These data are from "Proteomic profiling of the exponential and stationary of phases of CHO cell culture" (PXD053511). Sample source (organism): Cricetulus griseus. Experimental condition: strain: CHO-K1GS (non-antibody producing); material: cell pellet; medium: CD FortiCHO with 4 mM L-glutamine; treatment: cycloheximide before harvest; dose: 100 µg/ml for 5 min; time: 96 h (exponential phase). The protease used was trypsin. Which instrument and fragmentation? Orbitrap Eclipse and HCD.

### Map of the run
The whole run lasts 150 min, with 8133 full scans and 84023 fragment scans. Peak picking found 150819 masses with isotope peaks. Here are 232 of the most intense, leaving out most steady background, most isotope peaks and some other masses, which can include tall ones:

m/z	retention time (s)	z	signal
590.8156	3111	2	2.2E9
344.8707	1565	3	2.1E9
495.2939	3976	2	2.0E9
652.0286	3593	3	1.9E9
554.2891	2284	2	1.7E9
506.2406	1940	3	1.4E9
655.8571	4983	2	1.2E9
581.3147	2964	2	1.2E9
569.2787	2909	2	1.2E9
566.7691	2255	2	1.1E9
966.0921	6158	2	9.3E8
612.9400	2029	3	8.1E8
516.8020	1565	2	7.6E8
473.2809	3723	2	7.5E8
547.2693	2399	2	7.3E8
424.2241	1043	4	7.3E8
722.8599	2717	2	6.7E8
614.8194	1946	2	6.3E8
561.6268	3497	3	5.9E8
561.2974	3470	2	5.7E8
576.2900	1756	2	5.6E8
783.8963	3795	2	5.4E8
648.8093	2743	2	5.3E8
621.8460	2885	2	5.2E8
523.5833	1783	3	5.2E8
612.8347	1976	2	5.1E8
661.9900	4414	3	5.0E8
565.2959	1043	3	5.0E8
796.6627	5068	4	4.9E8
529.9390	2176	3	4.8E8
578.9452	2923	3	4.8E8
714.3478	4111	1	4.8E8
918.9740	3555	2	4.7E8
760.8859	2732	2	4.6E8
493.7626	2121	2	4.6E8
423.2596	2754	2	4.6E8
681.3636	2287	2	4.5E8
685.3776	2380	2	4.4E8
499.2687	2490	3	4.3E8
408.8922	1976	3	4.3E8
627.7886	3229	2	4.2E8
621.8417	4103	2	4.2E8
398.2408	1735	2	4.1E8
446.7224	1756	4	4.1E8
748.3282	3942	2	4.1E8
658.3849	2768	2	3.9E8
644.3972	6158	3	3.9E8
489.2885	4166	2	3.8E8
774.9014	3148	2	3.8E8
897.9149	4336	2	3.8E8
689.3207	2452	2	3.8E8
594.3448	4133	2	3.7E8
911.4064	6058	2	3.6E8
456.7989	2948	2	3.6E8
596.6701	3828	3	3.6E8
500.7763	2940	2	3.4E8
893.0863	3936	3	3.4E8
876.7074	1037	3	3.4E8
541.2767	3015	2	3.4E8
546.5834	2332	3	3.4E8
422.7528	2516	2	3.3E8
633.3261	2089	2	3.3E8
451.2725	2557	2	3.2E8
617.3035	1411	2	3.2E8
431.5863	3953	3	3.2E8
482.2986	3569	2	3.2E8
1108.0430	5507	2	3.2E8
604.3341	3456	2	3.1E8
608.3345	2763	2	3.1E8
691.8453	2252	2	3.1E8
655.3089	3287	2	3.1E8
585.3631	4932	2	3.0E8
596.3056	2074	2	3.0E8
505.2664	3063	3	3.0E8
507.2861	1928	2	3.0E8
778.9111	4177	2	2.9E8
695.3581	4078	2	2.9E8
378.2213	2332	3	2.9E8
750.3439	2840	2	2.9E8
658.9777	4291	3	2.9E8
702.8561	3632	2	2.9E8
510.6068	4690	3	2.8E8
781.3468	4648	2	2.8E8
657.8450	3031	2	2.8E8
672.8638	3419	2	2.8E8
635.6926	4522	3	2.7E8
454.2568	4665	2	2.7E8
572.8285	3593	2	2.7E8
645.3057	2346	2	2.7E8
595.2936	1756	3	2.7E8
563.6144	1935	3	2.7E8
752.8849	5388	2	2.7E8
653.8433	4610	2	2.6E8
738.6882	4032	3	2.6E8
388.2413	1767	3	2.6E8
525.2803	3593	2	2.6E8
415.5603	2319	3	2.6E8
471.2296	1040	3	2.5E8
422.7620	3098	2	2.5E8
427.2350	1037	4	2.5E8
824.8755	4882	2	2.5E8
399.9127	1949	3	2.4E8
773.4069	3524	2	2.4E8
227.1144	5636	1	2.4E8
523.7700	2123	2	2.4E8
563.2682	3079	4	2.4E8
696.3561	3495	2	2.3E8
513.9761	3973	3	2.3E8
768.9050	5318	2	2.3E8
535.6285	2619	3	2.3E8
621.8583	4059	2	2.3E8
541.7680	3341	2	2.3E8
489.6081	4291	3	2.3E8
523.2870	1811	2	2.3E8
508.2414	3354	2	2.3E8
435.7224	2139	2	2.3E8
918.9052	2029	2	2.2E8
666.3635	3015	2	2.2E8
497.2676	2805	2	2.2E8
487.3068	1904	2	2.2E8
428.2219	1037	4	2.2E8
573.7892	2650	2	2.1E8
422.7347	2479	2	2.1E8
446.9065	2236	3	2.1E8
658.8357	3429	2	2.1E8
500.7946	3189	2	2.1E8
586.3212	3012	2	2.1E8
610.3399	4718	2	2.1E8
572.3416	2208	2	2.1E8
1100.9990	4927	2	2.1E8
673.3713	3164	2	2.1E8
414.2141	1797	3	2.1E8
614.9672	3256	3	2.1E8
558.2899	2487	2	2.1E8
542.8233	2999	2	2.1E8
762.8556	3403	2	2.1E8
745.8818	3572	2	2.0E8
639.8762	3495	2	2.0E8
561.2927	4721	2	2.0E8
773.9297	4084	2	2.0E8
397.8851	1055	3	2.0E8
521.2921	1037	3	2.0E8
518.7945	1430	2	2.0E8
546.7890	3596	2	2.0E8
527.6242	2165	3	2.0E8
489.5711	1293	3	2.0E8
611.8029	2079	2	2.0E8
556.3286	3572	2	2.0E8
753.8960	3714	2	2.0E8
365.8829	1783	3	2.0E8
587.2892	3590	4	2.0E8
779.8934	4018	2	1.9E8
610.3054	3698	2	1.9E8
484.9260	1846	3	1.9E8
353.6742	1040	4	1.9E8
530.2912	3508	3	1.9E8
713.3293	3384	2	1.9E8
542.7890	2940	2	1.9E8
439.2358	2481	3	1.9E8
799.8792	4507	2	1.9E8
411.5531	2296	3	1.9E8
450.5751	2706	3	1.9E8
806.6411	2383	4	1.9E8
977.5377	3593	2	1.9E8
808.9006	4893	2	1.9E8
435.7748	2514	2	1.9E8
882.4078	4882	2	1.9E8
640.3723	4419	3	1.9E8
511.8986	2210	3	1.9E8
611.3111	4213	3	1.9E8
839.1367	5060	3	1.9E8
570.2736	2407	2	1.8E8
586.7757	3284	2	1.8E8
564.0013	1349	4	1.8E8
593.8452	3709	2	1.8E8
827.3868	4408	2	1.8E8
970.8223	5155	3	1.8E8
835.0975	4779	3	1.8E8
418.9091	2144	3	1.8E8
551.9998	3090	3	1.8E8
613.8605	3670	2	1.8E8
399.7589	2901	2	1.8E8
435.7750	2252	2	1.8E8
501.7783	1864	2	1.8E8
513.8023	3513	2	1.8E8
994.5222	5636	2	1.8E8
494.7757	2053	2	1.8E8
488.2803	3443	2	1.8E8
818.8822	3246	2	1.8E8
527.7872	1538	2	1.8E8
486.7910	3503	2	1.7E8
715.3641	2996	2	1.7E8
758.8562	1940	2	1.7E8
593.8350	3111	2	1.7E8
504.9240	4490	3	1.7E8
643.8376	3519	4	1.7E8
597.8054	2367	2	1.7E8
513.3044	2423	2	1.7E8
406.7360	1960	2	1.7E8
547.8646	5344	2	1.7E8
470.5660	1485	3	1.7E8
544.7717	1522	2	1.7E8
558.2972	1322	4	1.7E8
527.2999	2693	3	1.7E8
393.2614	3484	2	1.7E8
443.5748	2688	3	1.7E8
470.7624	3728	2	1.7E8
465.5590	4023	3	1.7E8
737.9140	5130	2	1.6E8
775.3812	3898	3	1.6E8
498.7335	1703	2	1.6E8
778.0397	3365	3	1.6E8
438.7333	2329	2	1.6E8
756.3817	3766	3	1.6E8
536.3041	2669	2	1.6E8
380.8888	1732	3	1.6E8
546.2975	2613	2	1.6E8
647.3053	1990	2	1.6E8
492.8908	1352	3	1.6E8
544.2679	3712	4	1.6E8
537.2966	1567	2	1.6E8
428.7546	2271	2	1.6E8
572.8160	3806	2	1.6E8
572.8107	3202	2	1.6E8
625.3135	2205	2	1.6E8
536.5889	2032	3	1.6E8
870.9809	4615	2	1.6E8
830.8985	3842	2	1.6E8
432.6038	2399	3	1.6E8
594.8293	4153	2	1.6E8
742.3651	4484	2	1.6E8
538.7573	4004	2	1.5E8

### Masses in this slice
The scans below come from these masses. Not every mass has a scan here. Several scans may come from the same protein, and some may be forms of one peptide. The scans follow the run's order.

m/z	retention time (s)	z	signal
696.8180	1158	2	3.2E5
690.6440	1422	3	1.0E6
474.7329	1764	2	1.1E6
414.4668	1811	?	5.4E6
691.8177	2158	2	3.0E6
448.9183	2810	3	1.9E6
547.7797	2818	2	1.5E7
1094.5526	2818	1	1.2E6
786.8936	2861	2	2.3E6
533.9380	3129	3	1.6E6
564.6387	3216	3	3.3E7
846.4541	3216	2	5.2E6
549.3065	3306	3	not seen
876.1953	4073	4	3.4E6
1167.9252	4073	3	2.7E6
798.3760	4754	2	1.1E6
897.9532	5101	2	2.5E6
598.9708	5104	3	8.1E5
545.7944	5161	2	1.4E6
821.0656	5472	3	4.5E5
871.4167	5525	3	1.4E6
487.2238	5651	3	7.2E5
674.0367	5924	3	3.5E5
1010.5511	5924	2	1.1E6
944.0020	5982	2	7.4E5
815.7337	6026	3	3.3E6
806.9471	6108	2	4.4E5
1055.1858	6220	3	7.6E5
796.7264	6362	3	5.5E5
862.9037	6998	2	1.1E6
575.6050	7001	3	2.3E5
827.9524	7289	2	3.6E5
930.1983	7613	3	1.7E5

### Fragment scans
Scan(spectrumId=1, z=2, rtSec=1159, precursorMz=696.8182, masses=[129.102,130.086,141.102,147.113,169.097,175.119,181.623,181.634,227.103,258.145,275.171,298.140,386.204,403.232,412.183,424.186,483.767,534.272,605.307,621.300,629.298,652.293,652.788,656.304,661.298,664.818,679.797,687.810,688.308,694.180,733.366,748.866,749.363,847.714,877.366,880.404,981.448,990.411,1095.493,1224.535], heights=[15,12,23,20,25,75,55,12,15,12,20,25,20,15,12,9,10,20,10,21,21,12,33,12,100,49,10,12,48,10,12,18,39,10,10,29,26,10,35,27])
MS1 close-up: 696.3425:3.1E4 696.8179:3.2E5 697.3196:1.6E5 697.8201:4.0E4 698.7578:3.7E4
Ranking:
* APENTM[Oxidation]QAMQQK (0.98)
From: Actinin, alpha 1 (Actn1, A0A8C2M8H1)
Labelled peaks:
129.10  y1-18
130.09  y1-17
141.10  a2
147.11  y1
169.10  b2
227.10  int PE
258.15  y2-17
275.17  y2
298.14  b3
386.20  y3-17
403.23  y3
412.18  b4
534.27  y4
605.31  y5
629.30  y11-64^2+
652.29  y11-18^2+
652.79  y11-17^2+
661.30  y11^2+
664.82  prec-64^2+
687.81  prec-18^2+
688.31  prec-17^2+
733.37  y6
880.40  y7
981.45  y8
990.41  b9
1095.49  y9
1224.54  y10

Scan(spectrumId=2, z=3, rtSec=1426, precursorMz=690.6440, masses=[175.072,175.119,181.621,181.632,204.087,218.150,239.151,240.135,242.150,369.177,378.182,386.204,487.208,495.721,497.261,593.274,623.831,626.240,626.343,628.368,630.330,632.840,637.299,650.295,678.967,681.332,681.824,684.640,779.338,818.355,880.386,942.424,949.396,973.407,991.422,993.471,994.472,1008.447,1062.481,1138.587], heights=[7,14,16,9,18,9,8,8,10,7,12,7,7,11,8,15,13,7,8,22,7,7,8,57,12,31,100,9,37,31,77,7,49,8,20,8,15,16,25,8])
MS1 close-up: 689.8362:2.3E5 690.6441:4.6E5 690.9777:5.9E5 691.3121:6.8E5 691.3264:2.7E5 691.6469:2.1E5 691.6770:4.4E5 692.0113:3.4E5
Ranking:
* SSEEKQEMLQTEGSQC[Carbamidomethyl]AK (0.99)
From: V-type proton ATPase subunit H (Atp6v1h, A0A8C2QKF5)
Labelled peaks:
175.07  b2
218.15  y2
242.15  int LQ
378.18  y3
386.20  int EKQ
495.72  y9-18^2+
593.27  y5
637.30  b11-18^2+
650.30  y6
684.64  prec-18^3+
779.34  y7
818.36  b7
880.39  y8
949.40  b8
991.42  y9-17
1008.45  y9
1062.48  b9

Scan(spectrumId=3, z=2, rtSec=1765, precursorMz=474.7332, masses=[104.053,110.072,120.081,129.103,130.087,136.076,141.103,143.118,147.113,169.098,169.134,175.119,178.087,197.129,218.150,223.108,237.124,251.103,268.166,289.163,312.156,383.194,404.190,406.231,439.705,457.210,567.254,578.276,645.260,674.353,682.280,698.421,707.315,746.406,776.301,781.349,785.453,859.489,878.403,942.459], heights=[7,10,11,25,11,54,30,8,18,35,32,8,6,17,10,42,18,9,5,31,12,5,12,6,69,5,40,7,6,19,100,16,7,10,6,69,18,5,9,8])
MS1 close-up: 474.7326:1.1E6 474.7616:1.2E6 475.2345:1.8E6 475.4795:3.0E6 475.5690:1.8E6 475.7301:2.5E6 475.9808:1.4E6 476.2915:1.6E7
Ranking:
* AGLENMASR (0.90)
From: Interleukin-1 receptor accessory protein (Il1rap, A0A8C2MDL4)
Labelled peaks:
104.05  immonium M
175.12  y1
578.28  y5
707.32  y6

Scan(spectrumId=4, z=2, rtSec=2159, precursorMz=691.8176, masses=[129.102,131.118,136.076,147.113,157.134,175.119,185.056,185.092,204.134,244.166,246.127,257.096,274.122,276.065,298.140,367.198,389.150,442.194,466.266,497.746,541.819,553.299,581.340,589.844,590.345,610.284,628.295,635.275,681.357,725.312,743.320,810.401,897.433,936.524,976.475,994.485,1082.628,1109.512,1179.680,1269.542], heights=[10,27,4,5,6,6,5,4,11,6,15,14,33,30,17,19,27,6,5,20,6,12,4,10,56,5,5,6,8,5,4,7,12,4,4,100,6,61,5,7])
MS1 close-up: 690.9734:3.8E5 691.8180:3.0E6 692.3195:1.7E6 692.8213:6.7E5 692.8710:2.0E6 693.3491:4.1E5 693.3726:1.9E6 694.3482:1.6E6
Ranking:
* LC[Carbamidomethyl]DPSEQSVYGK (0.99)
From: Mitochondrial amidoxime reducing component 1 (Mtarc1, A0A3L7HJ04)
Labelled peaks:
129.10  y1-18
136.08  immonium Y
147.11  y1
185.09  int PS
204.13  y2
246.13  a2
274.12  b2
276.07  int C[Carbamidomethyl]D
367.20  y3
389.15  b3
442.19  int PSEQ
466.27  y4
497.75  y9^2+
553.30  y5
628.30  int PSEQSV
635.28  y11^2+
681.36  y6
810.40  y7
897.43  y8
976.48  y9-18
994.49  y9
1109.51  y10
1269.54  y11

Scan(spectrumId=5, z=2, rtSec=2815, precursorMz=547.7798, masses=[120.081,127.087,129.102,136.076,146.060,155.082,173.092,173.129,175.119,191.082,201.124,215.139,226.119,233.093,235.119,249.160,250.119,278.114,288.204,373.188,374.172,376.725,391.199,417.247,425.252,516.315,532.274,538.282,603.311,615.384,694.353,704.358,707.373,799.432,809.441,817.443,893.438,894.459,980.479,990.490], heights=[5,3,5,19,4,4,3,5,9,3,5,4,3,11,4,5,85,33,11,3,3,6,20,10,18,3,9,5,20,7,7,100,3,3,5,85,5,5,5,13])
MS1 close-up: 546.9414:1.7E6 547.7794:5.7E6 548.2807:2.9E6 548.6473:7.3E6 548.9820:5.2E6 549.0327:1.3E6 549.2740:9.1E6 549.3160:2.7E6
Ranking:
* NYITADELR (0.99)
From: Actinin, alpha 1 (Actn1, A0A8C2M8H1)
Labelled peaks:
136.08  immonium Y
155.08  int TA-18
173.09  int TA
175.12  y1
215.14  int IT
250.12  a2
278.11  b2
288.20  y2
373.19  b3-18
374.17  b3-17
391.20  b3
417.25  y3
532.27  y4
603.31  y5
704.36  y6
799.43  y7-18
817.44  y7

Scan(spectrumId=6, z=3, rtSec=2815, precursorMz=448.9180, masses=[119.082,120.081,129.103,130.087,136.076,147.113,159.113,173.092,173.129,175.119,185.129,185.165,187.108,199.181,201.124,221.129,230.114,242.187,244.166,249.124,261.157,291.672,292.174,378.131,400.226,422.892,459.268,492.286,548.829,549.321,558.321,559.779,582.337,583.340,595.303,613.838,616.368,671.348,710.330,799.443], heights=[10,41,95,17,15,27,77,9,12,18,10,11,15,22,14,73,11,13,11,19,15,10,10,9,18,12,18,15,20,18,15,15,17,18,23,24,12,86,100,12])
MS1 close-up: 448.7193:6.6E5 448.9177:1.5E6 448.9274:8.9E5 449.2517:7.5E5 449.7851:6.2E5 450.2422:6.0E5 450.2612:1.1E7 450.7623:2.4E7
Ranking:
* TQEELKELLNK (0.99)
From: Lysine-specific histone demethylase 1A (Kdm1a, A0A9J7FBJ8)
Labelled peaks:
129.10  y1-18
130.09  y1-17
147.11  y1
230.11  b2
244.17  y4^2+
261.16  y2
558.32  y9^2+
613.84  y10-17^2+
616.37  y5

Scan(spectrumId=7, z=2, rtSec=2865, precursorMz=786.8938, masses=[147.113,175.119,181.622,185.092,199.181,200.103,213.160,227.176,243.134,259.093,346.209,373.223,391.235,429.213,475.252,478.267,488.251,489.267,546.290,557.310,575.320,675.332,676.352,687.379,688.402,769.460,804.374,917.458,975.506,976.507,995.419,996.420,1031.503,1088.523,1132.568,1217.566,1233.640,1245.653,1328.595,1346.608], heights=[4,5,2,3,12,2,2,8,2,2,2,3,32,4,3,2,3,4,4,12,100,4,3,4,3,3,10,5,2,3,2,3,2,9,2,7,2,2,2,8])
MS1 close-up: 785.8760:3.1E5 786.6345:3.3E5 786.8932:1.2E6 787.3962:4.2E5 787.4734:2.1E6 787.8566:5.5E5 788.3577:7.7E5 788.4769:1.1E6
Ranking:
* LLEEGNIEEAEAQK (0.99)
From: Oxysterol-binding protein (Osbpl3, A0A8C2MEM6)
Labelled peaks:
147.11  y1
199.18  a2
227.18  b2
346.21  y3
475.25  y4
546.29  y5
675.33  y6
804.37  y7
917.46  y8
1031.50  y9
1088.52  y10
1217.57  y11
1328.60  y12-18
1346.61  y12

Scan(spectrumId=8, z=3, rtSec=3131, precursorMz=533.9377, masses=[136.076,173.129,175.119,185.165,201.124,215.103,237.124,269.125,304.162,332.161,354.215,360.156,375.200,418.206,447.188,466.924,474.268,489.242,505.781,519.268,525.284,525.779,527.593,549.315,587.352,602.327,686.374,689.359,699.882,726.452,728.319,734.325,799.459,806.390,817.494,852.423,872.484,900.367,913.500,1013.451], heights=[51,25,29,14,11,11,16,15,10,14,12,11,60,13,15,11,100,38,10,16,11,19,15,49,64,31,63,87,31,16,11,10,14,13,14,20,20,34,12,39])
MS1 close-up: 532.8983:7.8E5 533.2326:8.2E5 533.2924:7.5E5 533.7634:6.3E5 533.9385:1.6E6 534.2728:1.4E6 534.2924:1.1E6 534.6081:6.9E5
Ranking:
* YPHC[Carbamidomethyl]AVN[Deamidated]GLLVAER (0.98)
From: MPN domain-containing protein (A0A8C2MY42)
Labelled peaks:
136.08  immonium Y
175.12  y1
304.16  y2
375.20  y3
474.27  y4
587.35  y5
728.32  b6
872.48  y8
900.37  b8
1013.45  b9

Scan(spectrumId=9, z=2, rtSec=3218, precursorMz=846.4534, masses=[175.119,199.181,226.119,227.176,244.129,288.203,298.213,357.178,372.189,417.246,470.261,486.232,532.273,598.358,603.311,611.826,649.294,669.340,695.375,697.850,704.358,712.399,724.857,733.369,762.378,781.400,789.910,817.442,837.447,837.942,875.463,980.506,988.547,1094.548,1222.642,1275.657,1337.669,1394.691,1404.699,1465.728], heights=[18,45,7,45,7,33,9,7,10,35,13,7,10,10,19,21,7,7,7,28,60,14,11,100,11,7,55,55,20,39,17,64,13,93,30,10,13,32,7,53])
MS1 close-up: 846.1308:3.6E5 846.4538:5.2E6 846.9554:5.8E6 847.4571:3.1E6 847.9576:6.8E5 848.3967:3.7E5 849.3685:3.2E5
Compared with scan 5, the neutral mass is about 597.35 Da heavier. The peaks in common include that scan's y1, y2, y3, y4, y5, y6 and y7. Shifted by that mass: scan 5's b2 to 875.46 (b8 here), b3 to 988.55 (b9 here).
Ranking:
* ILAGDKNYITADELR (0.99)
From: Actinin, alpha 1 (Actn1, A0A8C2M8H1)
Labelled peaks:
175.12  y1
199.18  a2
227.18  b2
244.13  int DK
288.20  y2
298.21  b3
357.18  int LAGD
372.19  int AGDK
417.25  y3
470.26  b5
532.27  y4
598.36  b6
603.31  y5
611.83  y10^2+
669.34  y11^2+
695.38  b7-17
697.85  y12^2+
704.36  y6
712.40  b7
724.86  y13-17^2+
733.37  y13^2+
781.40  y14-17^2+
789.91  y14^2+
817.44  y7
837.45  prec-18^2+
837.94  prec-17^2+
875.46  b8
980.51  y8
988.55  b9
1094.55  y9
1222.64  y10
1275.66  b12
1337.67  y11
1394.69  y12
1404.70  b13
1465.73  y13

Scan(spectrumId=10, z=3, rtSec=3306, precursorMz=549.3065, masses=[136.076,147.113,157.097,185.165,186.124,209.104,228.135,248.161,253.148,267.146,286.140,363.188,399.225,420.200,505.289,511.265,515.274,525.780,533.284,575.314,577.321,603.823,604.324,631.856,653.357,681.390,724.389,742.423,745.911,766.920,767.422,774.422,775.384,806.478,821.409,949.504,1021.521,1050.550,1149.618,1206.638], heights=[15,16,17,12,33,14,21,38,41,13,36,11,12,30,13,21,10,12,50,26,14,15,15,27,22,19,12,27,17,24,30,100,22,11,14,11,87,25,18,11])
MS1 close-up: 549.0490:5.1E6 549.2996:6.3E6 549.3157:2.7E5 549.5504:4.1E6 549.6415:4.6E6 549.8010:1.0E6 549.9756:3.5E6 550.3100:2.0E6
Ranking: not identified
Seems to contain ions of: AHGPGLQGGLVGKPAEFTIDTK, charge 4, m/z 549.05; its peaks: y1 147.11, b2 209.10, y2 248.16, y3 363.19, b5 420.20, b6 533.28, y5 577.32, y6 724.39, b9 775.38, y9 1021.52, y10 1149.62, y11 1206.64

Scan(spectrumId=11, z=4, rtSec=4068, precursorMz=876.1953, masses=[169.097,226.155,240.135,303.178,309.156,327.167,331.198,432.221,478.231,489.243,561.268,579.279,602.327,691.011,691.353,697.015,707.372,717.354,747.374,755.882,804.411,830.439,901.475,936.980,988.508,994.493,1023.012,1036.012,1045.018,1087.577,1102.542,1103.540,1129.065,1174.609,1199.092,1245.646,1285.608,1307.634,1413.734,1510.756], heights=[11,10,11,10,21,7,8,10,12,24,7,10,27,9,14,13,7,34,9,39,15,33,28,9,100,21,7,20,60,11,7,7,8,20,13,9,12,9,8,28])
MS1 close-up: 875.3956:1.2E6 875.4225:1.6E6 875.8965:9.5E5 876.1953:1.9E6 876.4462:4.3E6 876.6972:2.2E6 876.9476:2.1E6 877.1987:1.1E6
Ranking:
* PKPPPPPAQEAAAEEPPPADTPAASVSALDLGEQR (0.99)
From: Centromere protein V (Cenpv, A0A8C2M1X8)
Labelled peaks:
169.10  int PA
226.16  b2
240.14  int PAA
303.18  y2
327.17  int PAAS
432.22  y3
478.23  int PPPAD
489.24  y4
579.28  int PPPADT
602.33  y5
707.37  y14^2+
717.35  y6
747.37  b15-17^2+
755.88  b15^2+
804.41  b16^2+
830.44  y7
901.48  y8
936.98  b19^2+
988.51  y9
994.49  b20^2+
1036.01  b21-18^2+
1045.02  b21^2+
1087.58  y10
1129.07  b23^2+
1174.61  y11
1199.09  b25-18^2+
1245.65  y12
1413.73  y14
1510.76  b15

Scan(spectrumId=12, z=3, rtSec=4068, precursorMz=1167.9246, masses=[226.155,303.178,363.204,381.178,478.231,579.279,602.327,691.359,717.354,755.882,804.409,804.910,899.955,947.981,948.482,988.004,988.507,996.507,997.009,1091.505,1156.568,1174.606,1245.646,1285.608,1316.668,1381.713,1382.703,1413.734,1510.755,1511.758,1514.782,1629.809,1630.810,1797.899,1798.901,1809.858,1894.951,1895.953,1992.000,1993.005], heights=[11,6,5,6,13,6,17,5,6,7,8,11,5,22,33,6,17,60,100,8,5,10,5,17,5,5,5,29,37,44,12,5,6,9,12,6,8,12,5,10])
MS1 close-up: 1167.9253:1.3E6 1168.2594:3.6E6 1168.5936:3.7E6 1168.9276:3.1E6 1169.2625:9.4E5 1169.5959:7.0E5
Same neutral mass as scan 11, in a different charge state and at about the same time. Shared peaks include scan 11's b16^2+, y2, y5, y6, y9, y11, y12 and y14.
Ranking:
* PKPPPPPAQEAAAEEPPPADTPAASVSALDLGEQR (0.90)
From: Centromere protein V (Cenpv, A0A8C2M1X8)
Labelled peaks:
226.16  b2
303.18  y2
363.20  int PPPA
381.18  int PPAD
478.23  int PPPAD
579.28  int PPPADT
602.33  y5
691.36  b14^2+
717.35  y6
755.88  b15^2+
804.41  b16^2+
804.91  b16^2+ isotope
947.98  y19^2+
948.48  y19^2+ isotope
988.51  y9
996.51  y20^2+
997.01  y20^2+ isotope
1174.61  y11
1245.65  y12
1381.71  b14
1413.73  y14
1510.76  b15
1511.76  b15 isotope
1514.78  y15
1629.81  y16
1630.81  y16 isotope
1797.90  y18
1798.90  y18 isotope
1894.95  y19
1895.95  y19 isotope
1992.00  y20
1993.01  y20 isotope

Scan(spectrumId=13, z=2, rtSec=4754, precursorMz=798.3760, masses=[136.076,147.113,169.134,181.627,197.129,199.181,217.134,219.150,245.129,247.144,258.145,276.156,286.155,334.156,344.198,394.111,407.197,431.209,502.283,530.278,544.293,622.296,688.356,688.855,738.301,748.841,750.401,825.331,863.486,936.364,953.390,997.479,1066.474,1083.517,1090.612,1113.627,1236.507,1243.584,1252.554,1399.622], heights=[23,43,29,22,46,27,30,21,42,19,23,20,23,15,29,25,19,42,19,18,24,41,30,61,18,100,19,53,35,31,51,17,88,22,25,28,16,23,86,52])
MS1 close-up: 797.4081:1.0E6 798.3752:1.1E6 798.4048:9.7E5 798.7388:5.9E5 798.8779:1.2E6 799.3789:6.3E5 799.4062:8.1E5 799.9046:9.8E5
Ranking:
* VPFWLQSSEDMEK (0.99)
From: Oxysterol-binding protein (Osbpl3, A0A8C2MEM6)
Labelled peaks:
147.11  y1
169.13  a2
197.13  b2
217.13  int PF-28
245.13  int PF
258.15  y2-18
276.16  y2
334.16  int FW
344.20  b3
407.20  y3
431.21  int PFW
502.28  a4
530.28  b4
544.29  int PFWL
738.30  y6
748.84  y12^2+
825.33  y7
936.36  y8-17
953.39  y8
1066.47  y9
1252.55  y10
1399.62  y11

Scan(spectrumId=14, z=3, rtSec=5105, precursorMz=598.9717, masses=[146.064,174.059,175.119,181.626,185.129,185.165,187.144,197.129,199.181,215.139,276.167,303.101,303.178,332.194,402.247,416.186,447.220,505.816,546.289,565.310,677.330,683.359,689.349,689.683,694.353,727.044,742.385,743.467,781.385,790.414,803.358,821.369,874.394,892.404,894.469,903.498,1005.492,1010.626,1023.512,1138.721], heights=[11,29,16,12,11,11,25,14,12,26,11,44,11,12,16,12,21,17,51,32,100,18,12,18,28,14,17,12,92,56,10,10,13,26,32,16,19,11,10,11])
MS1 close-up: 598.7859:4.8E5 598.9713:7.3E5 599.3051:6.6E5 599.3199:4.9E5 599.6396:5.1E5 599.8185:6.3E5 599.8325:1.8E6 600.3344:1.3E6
Ranking:
* IAEGFSDTALIMVDNAK (0.99)
From: MPN domain-containing protein (A0A8C2MY42)
Labelled peaks:
185.13  b2
332.19  y3
447.22  y4
546.29  y5
677.33  y6
790.41  y7
803.36  b8-18
821.37  b8
874.39  b9-18
892.40  b9
903.50  y8
1005.49  b10

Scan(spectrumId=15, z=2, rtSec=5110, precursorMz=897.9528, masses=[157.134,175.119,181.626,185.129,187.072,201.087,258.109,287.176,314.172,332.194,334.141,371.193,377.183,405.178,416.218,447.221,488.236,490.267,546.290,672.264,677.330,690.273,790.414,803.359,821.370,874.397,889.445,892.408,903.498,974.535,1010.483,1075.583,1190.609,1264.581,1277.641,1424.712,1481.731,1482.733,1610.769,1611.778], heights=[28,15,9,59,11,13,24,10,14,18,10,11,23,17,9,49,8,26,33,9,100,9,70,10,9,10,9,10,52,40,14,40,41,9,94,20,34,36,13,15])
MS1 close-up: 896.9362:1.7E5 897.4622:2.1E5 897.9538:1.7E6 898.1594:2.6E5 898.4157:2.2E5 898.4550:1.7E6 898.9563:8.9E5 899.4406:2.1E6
Same neutral mass as scan 14, at another charge and at about the same time. Shared peaks include scan 14's b8, b9, y3, y4, y5, y6, y7 and y8.
Ranking:
* IAEGFSDTALIMVDNAK (0.99)
From: MPN domain-containing protein (A0A8C2MY42)
Labelled peaks:
157.13  a2
185.13  b2
187.07  int EG
201.09  int AE
258.11  int AEG
314.17  b3
332.19  y3
334.14  int EGF
371.19  b4
405.18  int AEGF
447.22  y4
546.29  y5
677.33  y6
790.41  y7
803.36  b8-18
821.37  b8
874.40  b9-18
889.45  prec-17^2+
892.41  b9
903.50  y8
974.54  y9
1075.58  y10
1190.61  y11
1277.64  y12
1424.71  y13
1481.73  y14
1482.73  y14 isotope
1610.77  y15
1611.78  y15 isotope

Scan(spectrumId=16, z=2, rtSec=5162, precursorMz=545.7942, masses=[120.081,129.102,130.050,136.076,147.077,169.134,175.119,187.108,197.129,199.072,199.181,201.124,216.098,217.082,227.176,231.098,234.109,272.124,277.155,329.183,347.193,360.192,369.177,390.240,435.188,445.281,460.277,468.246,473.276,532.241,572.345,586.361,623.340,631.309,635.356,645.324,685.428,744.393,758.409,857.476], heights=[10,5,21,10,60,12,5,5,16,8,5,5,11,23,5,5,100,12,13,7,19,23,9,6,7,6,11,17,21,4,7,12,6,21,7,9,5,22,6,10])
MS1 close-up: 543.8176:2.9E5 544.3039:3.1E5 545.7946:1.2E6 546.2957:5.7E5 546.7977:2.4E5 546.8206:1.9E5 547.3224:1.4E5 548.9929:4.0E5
Ranking:
* VGDPVYLLSQ (0.99)
From: Mitochondrial amidoxime reducing component 1 (Mtarc1, A0A3L7HJ04)
Labelled peaks:
129.10  a2
130.05  y1-17
136.08  immonium Y
147.08  y1
169.13  int PV-28
197.13  int PV
199.18  int LL-28
201.12  int LS
216.10  y2-18
217.08  y2-17
227.18  int LL
234.11  y2
272.12  b3
277.16  int YL
329.18  y3-18
347.19  y3
360.19  int PVY
369.18  b4
390.24  int YLL
460.28  y4
468.25  b5
473.28  int PVYL
586.36  int PVYLL
623.34  y5
631.31  b6
744.39  b7
857.48  b8

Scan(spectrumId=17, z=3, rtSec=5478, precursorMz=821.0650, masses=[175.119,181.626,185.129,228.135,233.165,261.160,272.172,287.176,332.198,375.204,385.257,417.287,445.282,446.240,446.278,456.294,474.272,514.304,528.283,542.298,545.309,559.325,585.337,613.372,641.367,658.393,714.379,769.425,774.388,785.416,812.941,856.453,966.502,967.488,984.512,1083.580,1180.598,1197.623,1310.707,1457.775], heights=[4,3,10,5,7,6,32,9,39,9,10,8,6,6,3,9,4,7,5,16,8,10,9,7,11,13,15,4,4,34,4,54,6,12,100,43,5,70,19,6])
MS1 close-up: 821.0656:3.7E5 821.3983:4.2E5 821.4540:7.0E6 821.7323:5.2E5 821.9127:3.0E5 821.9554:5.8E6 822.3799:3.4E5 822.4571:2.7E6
Ranking:
* IDM[Oxidation]LEC[Carbamidomethyl]DHQLIQEALIFDNK (0.50)
From: Actinin, alpha 1 (Actn1, A0A8C2M8H1), if the peptide is right
Labelled peaks:
261.16  y2
Looks chimeric with: LAFLNVQAAEEALPR, charge 2, m/z 821.45; its peaks: y1 175.12, b2 185.13, y2 272.17, b3 332.20, y3 385.26, b4 445.28, y4 456.29, b5 559.33, y5 585.34, b6 658.39, y6 714.38, y7 785.42, y8 856.45, y9 984.51, y10 1083.58, y11 1197.62, y12 1310.71, y13 1457.78

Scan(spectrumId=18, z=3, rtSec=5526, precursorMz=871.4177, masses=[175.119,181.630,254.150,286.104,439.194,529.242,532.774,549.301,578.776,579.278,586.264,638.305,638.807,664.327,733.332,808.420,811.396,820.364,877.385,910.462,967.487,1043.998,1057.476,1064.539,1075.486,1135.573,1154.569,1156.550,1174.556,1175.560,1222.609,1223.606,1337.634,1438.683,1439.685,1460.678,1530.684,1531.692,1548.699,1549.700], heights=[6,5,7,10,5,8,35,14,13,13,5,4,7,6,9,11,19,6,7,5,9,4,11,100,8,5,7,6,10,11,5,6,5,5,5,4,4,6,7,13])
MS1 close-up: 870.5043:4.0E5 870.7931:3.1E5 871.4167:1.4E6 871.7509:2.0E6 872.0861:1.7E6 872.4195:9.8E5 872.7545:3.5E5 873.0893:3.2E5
Ranking:
* DVSHFFSGPTVTDSAPGVFDSISSR (0.99)
From: Oxysterol-binding protein (Osbpl3, A0A8C2MEM6)
Labelled peaks:
175.12  y1
254.15  int PGV
439.19  b4
529.24  b10-18^2+
532.77  y10^2+
549.30  y5
578.78  b11-18^2+
579.28  b11-18^2+ isotope
586.26  b5
638.31  b12^2+
664.33  y6
733.33  b6
811.40  y7
820.36  b7
877.39  b8
910.46  y8
967.49  y9
1057.48  b10-18
1064.54  y10
1075.49  b10
1135.57  y11
1156.55  b11-18
1174.56  b11
1175.56  b11 isotope
1222.61  y12
1223.61  y12 isotope
1337.63  y13
1438.68  y14
1439.69  y14 isotope
1530.68  b15-18
1531.69  b15-18 isotope
1548.70  b15
1549.70  b15 isotope

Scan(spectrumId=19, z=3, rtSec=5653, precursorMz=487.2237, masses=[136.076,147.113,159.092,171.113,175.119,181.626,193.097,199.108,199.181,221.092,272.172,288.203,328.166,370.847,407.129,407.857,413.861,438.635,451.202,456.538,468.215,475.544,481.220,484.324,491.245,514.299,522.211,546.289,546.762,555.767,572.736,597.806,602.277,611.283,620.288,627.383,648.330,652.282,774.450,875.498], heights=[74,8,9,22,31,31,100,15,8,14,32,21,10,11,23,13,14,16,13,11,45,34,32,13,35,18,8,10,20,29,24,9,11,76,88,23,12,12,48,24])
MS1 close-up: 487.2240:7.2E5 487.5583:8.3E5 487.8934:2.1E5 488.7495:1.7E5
Ranking:
* GYEEWLLNEIR, carrying a calcium ion in place of two protons (+37.947 Da) at an undetermined site (0.90)
From: Actinin, alpha 1 (Actn1, A0A8C2M8H1)
Labelled peaks:
136.08  immonium Y
159.09  immonium W
175.12  y1
193.10  a2
221.09  b2
288.20  y2
370.85  y8^3+
413.86  y9^3+
468.22  y10^3+
481.22  prec-18^3+
491.25  y7^2+
546.76  y8-18^2+
555.77  y8^2+
611.28  y9-18^2+
620.29  y9^2+

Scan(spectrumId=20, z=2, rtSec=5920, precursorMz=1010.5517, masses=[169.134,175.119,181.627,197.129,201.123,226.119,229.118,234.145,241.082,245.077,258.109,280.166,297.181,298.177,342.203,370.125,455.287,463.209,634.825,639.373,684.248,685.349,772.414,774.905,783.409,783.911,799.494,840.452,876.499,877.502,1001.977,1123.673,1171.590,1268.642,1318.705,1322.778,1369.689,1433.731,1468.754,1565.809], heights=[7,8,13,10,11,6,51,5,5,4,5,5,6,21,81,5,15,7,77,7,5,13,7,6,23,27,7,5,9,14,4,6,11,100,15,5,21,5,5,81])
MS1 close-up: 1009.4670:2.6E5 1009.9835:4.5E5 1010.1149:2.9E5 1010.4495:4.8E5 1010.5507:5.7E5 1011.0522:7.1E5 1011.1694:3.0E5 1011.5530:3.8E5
Ranking:
* DLLLPVTPPSTNPLVQC[Carbamidomethyl]R (0.99)
From: Mitochondrial amidoxime reducing component 1 (Mtarc1, A0A3L7HJ04)
Labelled peaks:
169.13  int PV-28
175.12  y1
197.13  int PV
201.12  a2
229.12  b2
280.17  int PVT-18
298.18  int PVT
342.20  b3
455.29  b4
463.21  y3
634.83  y11^2+
685.35  y12^2+
772.41  y6
783.41  y14^2+
783.91  y14^2+ isotope
1171.59  y10
1268.64  y11
1369.69  y12
1468.75  y13
1565.81  y14

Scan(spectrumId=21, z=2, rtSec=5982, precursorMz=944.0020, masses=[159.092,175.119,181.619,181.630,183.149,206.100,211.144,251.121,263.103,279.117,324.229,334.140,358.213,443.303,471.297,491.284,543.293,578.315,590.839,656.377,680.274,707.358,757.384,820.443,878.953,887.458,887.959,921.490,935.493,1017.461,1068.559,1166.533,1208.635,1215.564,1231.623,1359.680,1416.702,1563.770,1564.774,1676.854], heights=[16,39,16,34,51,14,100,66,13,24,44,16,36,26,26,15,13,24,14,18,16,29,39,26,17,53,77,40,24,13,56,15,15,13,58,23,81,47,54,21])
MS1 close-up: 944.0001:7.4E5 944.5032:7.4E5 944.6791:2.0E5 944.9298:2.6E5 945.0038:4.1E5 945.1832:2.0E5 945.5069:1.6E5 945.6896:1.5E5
Ranking:
* LPLFGQYFTLESSGTVK (0.99)
From: Mitochondrial amidoxime reducing component 1 (Mtarc1, A0A3L7HJ04)
Labelled peaks:
183.15  a2
211.14  b2
324.23  b3
358.21  int PLF
443.30  a4
471.30  b4
491.28  y5
543.29  int PLFGQ
578.32  y6
656.38  b6
707.36  y7
820.44  y8
878.95  y16-17^2+
887.46  y16^2+
887.96  y16^2+ isotope
921.49  y9
935.49  prec-17^2+
1068.56  y10
1231.62  y11
1359.68  y12
1416.70  y13
1563.77  y14
1564.77  y14 isotope
1676.85  y15

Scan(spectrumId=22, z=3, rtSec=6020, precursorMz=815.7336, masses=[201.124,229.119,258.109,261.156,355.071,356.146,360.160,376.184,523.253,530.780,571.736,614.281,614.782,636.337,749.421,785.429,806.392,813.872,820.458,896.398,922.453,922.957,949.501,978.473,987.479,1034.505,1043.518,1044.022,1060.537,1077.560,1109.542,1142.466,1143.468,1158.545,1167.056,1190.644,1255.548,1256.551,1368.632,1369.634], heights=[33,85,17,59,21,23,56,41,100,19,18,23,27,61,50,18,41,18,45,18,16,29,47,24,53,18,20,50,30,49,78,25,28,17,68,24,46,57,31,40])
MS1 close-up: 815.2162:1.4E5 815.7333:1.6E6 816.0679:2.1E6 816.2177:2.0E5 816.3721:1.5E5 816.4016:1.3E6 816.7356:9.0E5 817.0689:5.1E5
Ranking:
* IDMLEC[Carbamidomethyl]DHQLIQEALIFDNK (0.99)
From: Actinin, alpha 1 (Actn1, A0A8C2M8H1)
Labelled peaks:
201.12  a2
229.12  b2
258.11  int QE
261.16  y2
360.16  b3
376.18  y3
523.25  y4
571.74  b9^2+
636.34  y5
749.42  y6
820.46  y7
922.45  y15^2+
922.96  y15^2+ isotope
949.50  y8
978.47  y16-17^2+
1034.51  y17-18^2+
1043.52  y17^2+
1060.54  y9-17
1077.56  y9
1142.47  b9
1143.47  b9 isotope
1190.64  y10
1255.55  b10
1256.55  b10 isotope
1368.63  b11
1369.63  b11 isotope

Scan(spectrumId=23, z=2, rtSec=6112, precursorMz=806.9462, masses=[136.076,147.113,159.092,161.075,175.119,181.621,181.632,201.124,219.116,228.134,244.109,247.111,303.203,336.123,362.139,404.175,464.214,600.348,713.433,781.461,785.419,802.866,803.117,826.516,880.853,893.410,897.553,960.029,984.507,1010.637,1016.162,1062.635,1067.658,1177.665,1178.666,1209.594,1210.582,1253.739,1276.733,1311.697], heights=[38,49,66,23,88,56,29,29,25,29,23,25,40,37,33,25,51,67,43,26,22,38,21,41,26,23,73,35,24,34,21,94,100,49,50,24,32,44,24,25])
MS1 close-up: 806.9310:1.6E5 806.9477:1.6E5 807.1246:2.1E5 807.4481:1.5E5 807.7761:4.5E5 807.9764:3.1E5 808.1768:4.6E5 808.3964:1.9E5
Ranking:
* GASGSWGLALLGLSAPR (0.99)
From: Mitochondrial amidoxime reducing component 1 (Mtarc1, A0A3L7HJ04)
Labelled peaks:
159.09  immonium W
175.12  y1
600.35  y6
713.43  y7
826.52  y8
897.55  y9
1010.64  y10
1067.66  y11
1253.74  y12

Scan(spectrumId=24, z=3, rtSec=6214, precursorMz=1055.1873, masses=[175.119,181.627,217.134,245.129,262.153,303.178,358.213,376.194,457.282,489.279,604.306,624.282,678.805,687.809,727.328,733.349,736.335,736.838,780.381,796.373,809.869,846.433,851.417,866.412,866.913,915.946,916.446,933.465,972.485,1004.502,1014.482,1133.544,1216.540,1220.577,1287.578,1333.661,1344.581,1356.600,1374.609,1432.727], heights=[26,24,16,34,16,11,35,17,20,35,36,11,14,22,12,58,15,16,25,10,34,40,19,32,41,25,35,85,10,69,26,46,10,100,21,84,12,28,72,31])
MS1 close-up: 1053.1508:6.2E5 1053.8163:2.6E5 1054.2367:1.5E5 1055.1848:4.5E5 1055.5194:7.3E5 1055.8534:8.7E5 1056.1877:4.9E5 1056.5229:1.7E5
Ranking:
* FGPNHQVAYSDASPFLVLSEASLEDLNSR (0.99)
From: Mitochondrial amidoxime reducing component 1 (Mtarc1, A0A3L7HJ04)
Labelled peaks:
175.12  y1
217.13  int PF-28
245.13  int PF
262.15  y2
358.21  int PFL
376.19  y3
457.28  int PFLV
489.28  y4
604.31  y5
678.81  b13-18^2+
687.81  b13^2+
727.33  b14-18^2+
733.35  y6
736.34  b14^2+
736.84  b14^2+ isotope
780.38  b7
809.87  b15^2+
846.43  y7
851.42  b8
866.41  b16^2+
866.91  b16^2+ isotope
915.95  b17^2+
916.45  y8-17
933.47  y8
972.49  b18^2+
1004.50  y9
1014.48  b9
1133.54  y10
1216.54  b11
1220.58  y11
1287.58  b12
1333.66  y12
1356.60  b13-18
1374.61  b13
1432.73  y13

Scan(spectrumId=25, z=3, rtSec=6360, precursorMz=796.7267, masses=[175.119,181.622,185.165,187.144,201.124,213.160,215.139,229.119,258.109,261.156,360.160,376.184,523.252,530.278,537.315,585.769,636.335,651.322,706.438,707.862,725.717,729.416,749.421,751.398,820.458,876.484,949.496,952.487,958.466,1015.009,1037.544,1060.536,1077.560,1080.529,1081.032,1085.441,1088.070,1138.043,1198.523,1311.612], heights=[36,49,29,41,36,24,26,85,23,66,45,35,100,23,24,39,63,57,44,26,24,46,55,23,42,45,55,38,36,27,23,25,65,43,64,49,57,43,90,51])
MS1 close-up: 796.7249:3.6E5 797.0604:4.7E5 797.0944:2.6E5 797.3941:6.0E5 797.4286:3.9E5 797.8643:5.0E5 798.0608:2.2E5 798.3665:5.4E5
Compared with scan 22, this peptide measures about 57.02 Da lighter. Recurring here: scan 22's y2, y3, y4, y5, y6, y7, y8 and y9. Shifted by that mass, divided by the ion's charge: scan 22's b9 to 1085.44, b10 to 1198.52, b11 to 1311.61, y17^2+ to 1015.01.
Ranking:
* IDMLECDHQLIQEALIFDNK (0.99)
From: Actinin, alpha 1 (Actn1, A0A8C2M8H1)
Labelled peaks:
201.12  a2
229.12  b2
258.11  int QE
261.16  y2
360.16  b3
376.18  y3
523.25  y4
530.28  y9-18^2+
636.34  y5
749.42  y6
820.46  y7
949.50  y8
958.47  y16^2+
1015.01  y17^2+
1060.54  y9-17
1077.56  y9
1080.53  y18^2+
1081.03  y18^2+ isotope
1085.44  b9
1138.04  y19^2+
1198.52  b10
1311.61  b11

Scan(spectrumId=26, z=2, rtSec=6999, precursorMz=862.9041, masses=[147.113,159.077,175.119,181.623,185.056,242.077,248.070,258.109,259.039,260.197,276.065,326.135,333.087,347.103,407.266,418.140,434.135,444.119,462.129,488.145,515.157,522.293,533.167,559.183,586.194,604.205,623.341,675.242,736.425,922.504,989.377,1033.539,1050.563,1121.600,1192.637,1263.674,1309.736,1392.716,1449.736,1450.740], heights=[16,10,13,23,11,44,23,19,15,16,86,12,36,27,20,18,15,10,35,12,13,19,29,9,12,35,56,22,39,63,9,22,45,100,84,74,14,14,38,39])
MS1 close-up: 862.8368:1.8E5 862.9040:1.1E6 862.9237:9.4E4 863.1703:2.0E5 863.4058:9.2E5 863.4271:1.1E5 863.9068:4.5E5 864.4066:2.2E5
Ranking:
* DC[Carbamidomethyl]GEAAAQWITDFLK (0.99)
From: Mitochondrial amidoxime reducing component 1 (Mtarc1, A0A3L7HJ04)
Labelled peaks:
147.11  y1
248.07  a2
258.11  int GEA
260.20  y2
276.07  b2
333.09  b3
347.10  int C[Carbamidomethyl]GE
407.27  y3
418.14  int C[Carbamidomethyl]GEA
434.14  a4
444.12  b4-18
462.13  b4
515.16  b5-18
522.29  y4
533.17  b5
586.19  b6-18
604.21  b6
623.34  y5
675.24  b7
736.43  y6
922.50  y7
989.38  b9
1033.54  y8-17
1050.56  y8
1121.60  y9
1192.64  y10
1263.67  y11
1392.72  y12
1449.74  y13
1450.74  y13 isotope

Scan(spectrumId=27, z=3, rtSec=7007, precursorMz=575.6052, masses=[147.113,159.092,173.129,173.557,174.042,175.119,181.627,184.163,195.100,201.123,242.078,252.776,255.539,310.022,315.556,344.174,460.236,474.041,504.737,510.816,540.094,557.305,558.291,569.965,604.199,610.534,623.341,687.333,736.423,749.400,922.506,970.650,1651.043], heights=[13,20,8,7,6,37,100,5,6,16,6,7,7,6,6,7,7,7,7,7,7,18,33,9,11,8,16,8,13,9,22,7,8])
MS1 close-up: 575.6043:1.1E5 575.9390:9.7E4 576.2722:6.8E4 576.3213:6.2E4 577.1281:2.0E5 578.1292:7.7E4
Same neutral mass as scan 26, in a different charge state and at about the same time. Recurring here: that scan's b6, y1, y5, y6 and y7.
Ranking:
* DC[Carbamidomethyl]GEAAAQWITDFLK (0.90)
From: Mitochondrial amidoxime reducing component 1 (Mtarc1, A0A3L7HJ04)
Labelled peaks:
147.11  y1
159.09  immonium W
604.20  b6
623.34  y5
736.42  y6
922.51  y7

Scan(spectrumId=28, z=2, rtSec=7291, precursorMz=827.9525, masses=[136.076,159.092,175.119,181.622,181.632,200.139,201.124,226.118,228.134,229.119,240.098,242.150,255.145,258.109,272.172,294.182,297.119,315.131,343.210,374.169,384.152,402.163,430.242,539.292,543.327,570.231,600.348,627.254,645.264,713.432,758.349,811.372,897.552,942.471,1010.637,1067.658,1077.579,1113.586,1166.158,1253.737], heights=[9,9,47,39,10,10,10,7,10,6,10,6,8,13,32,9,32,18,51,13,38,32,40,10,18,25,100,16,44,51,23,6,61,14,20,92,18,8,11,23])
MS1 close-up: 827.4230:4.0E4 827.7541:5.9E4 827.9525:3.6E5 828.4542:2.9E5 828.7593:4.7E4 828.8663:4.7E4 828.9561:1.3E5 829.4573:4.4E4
Against scan 23, the neutral mass is about 42.01 Da heavier. Shared peaks include that scan's y1, y6, y7, y9, y10, y11 and y12.
Ranking:
* [Acetyl]-GASGSWGLALLGLSAPR (0.99)
From: Mitochondrial amidoxime reducing component 1 (Mtarc1, A0A3L7HJ04)
Labelled peaks:
159.09  immonium W
175.12  y1
201.12  int LS
240.10  b3-18
242.15  int GLA
255.15  y2-17
258.11  b3
272.17  y2
297.12  b4-18
315.13  b4
343.21  y3
374.17  a5
384.15  b5-18
402.16  b5
430.24  y4
543.33  y5
570.23  b6-18
600.35  y6
627.25  b7-18
645.26  b7
713.43  y7
758.35  b8
811.37  b9-18
897.55  y9
942.47  b10
1010.64  y10
1067.66  y11
1253.74  y12

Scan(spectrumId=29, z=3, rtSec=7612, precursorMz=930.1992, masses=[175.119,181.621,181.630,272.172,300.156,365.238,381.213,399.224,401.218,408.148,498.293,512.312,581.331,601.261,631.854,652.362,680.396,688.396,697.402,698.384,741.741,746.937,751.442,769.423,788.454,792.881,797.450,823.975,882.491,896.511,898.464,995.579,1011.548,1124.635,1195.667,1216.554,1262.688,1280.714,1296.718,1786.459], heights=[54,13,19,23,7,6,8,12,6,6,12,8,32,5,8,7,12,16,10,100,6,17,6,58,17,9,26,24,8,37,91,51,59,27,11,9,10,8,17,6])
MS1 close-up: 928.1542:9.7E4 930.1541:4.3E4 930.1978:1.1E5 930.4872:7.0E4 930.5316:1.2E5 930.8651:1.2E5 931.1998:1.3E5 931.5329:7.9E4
Ranking:
* LGELVDGLVVPSTLVTAILEAPVTEPR (0.98)
From: Vacuolar protein sorting-associated protein 52 homolog (Vps52, A0A8C2M3P1)
Labelled peaks:
175.12  y1
272.17  y2
300.16  b3
399.22  int GELV
401.22  y3
498.29  int PSTLV
512.31  b5
698.38  y6
769.42  y7
797.45  b8
896.51  b9
898.46  y8
995.58  b10
1011.55  y9
1124.64  y10
1195.67  y11
1280.71  b13
1296.72  y12

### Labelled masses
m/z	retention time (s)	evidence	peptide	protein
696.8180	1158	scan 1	APENTM[Oxidation]QAMQQK	Actn1
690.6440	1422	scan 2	SSEEKQEMLQTEGSQC[Carbamidomethyl]AK	Atp6v1h
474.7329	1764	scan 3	AGLENMASR	Il1rap
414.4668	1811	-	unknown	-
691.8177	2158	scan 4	LC[Carbamidomethyl]DPSEQSVYGK	Mtarc1
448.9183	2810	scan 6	TQEELKELLNK	Kdm1a
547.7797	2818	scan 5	NYITADELR	Actn1
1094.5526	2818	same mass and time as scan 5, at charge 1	NYITADELR	Actn1
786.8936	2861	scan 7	LLEEGNIEEAEAQK	Osbpl3
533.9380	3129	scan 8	YPHC[Carbamidomethyl]AVN[Deamidated]GLLVAER	MPN domain-containing protein (A0A8C2MY42)
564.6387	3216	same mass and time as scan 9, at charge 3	ILAGDKNYITADELR	Actn1
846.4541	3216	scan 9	ILAGDKNYITADELR	Actn1
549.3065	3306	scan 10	unknown	-
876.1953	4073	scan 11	PKPPPPPAQEAAAEEPPPADTPAASVSALDLGEQR	Cenpv
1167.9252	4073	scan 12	PKPPPPPAQEAAAEEPPPADTPAASVSALDLGEQR	Cenpv
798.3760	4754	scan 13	VPFWLQSSEDMEK	Osbpl3
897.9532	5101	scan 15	IAEGFSDTALIMVDNAK	MPN domain-containing protein (A0A8C2MY42)
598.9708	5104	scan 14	IAEGFSDTALIMVDNAK	MPN domain-containing protein (A0A8C2MY42)
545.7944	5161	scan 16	VGDPVYLLSQ	Mtarc1
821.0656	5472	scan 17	IDM[Oxidation]LEC[Carbamidomethyl]DHQLIQEALIFDNK (only a guess)	Actn1, if the peptide is right
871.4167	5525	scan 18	DVSHFFSGPTVTDSAPGVFDSISSR	Osbpl3
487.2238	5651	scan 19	GYEEWLLNEIR with a calcium ion in place of two protons (+37.947 Da); the site is not settled	Actn1
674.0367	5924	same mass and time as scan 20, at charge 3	DLLLPVTPPSTNPLVQC[Carbamidomethyl]R	Mtarc1
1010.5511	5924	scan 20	DLLLPVTPPSTNPLVQC[Carbamidomethyl]R	Mtarc1
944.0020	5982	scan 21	LPLFGQYFTLESSGTVK	Mtarc1
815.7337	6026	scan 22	IDMLEC[Carbamidomethyl]DHQLIQEALIFDNK	Actn1
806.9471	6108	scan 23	GASGSWGLALLGLSAPR	Mtarc1
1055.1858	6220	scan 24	FGPNHQVAYSDASPFLVLSEASLEDLNSR	Mtarc1
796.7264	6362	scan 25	IDMLECDHQLIQEALIFDNK	Actn1
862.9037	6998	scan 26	DC[Carbamidomethyl]GEAAAQWITDFLK	Mtarc1
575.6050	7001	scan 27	DC[Carbamidomethyl]GEAAAQWITDFLK	Mtarc1
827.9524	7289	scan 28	[Acetyl]-GASGSWGLALLGLSAPR	Mtarc1
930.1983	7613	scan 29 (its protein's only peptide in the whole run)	LGELVDGLVVPSTLVTAILEAPVTEPR	Vps52 (rests on one peptide)

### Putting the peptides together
- Scans 1, 5, 9, 19, 22 and 25: 5 peptides of Actinin, alpha 1 (Actn1, A0A8C2M8H1). These scans cover residues 301-312, 377-387, 685-704 and 857-871 of its 914 residues. Scan 17 may belong here too.
- Scans 4, 16, 20, 21, 23, 24, 26, 27 and 28: 7 peptides of Mitochondrial amidoxime reducing component 1 (Mtarc1, A0A3L7HJ04). These scans cover residues 2-18, 137-154, 164-178, 203-231 and 303-341 of its 341 residues.
- Scans 7, 13 and 18: 3 peptides of Oxysterol-binding protein (Osbpl3, A0A8C2MEM6). These scans cover residues 157-181, 208-220 and 815-828 of its 886 residues.
- Scans 8, 14 and 15: 2 peptides of MPN domain-containing protein (A0A8C2MY42). These scans cover residues 24-37 and 115-131 of its 210 residues.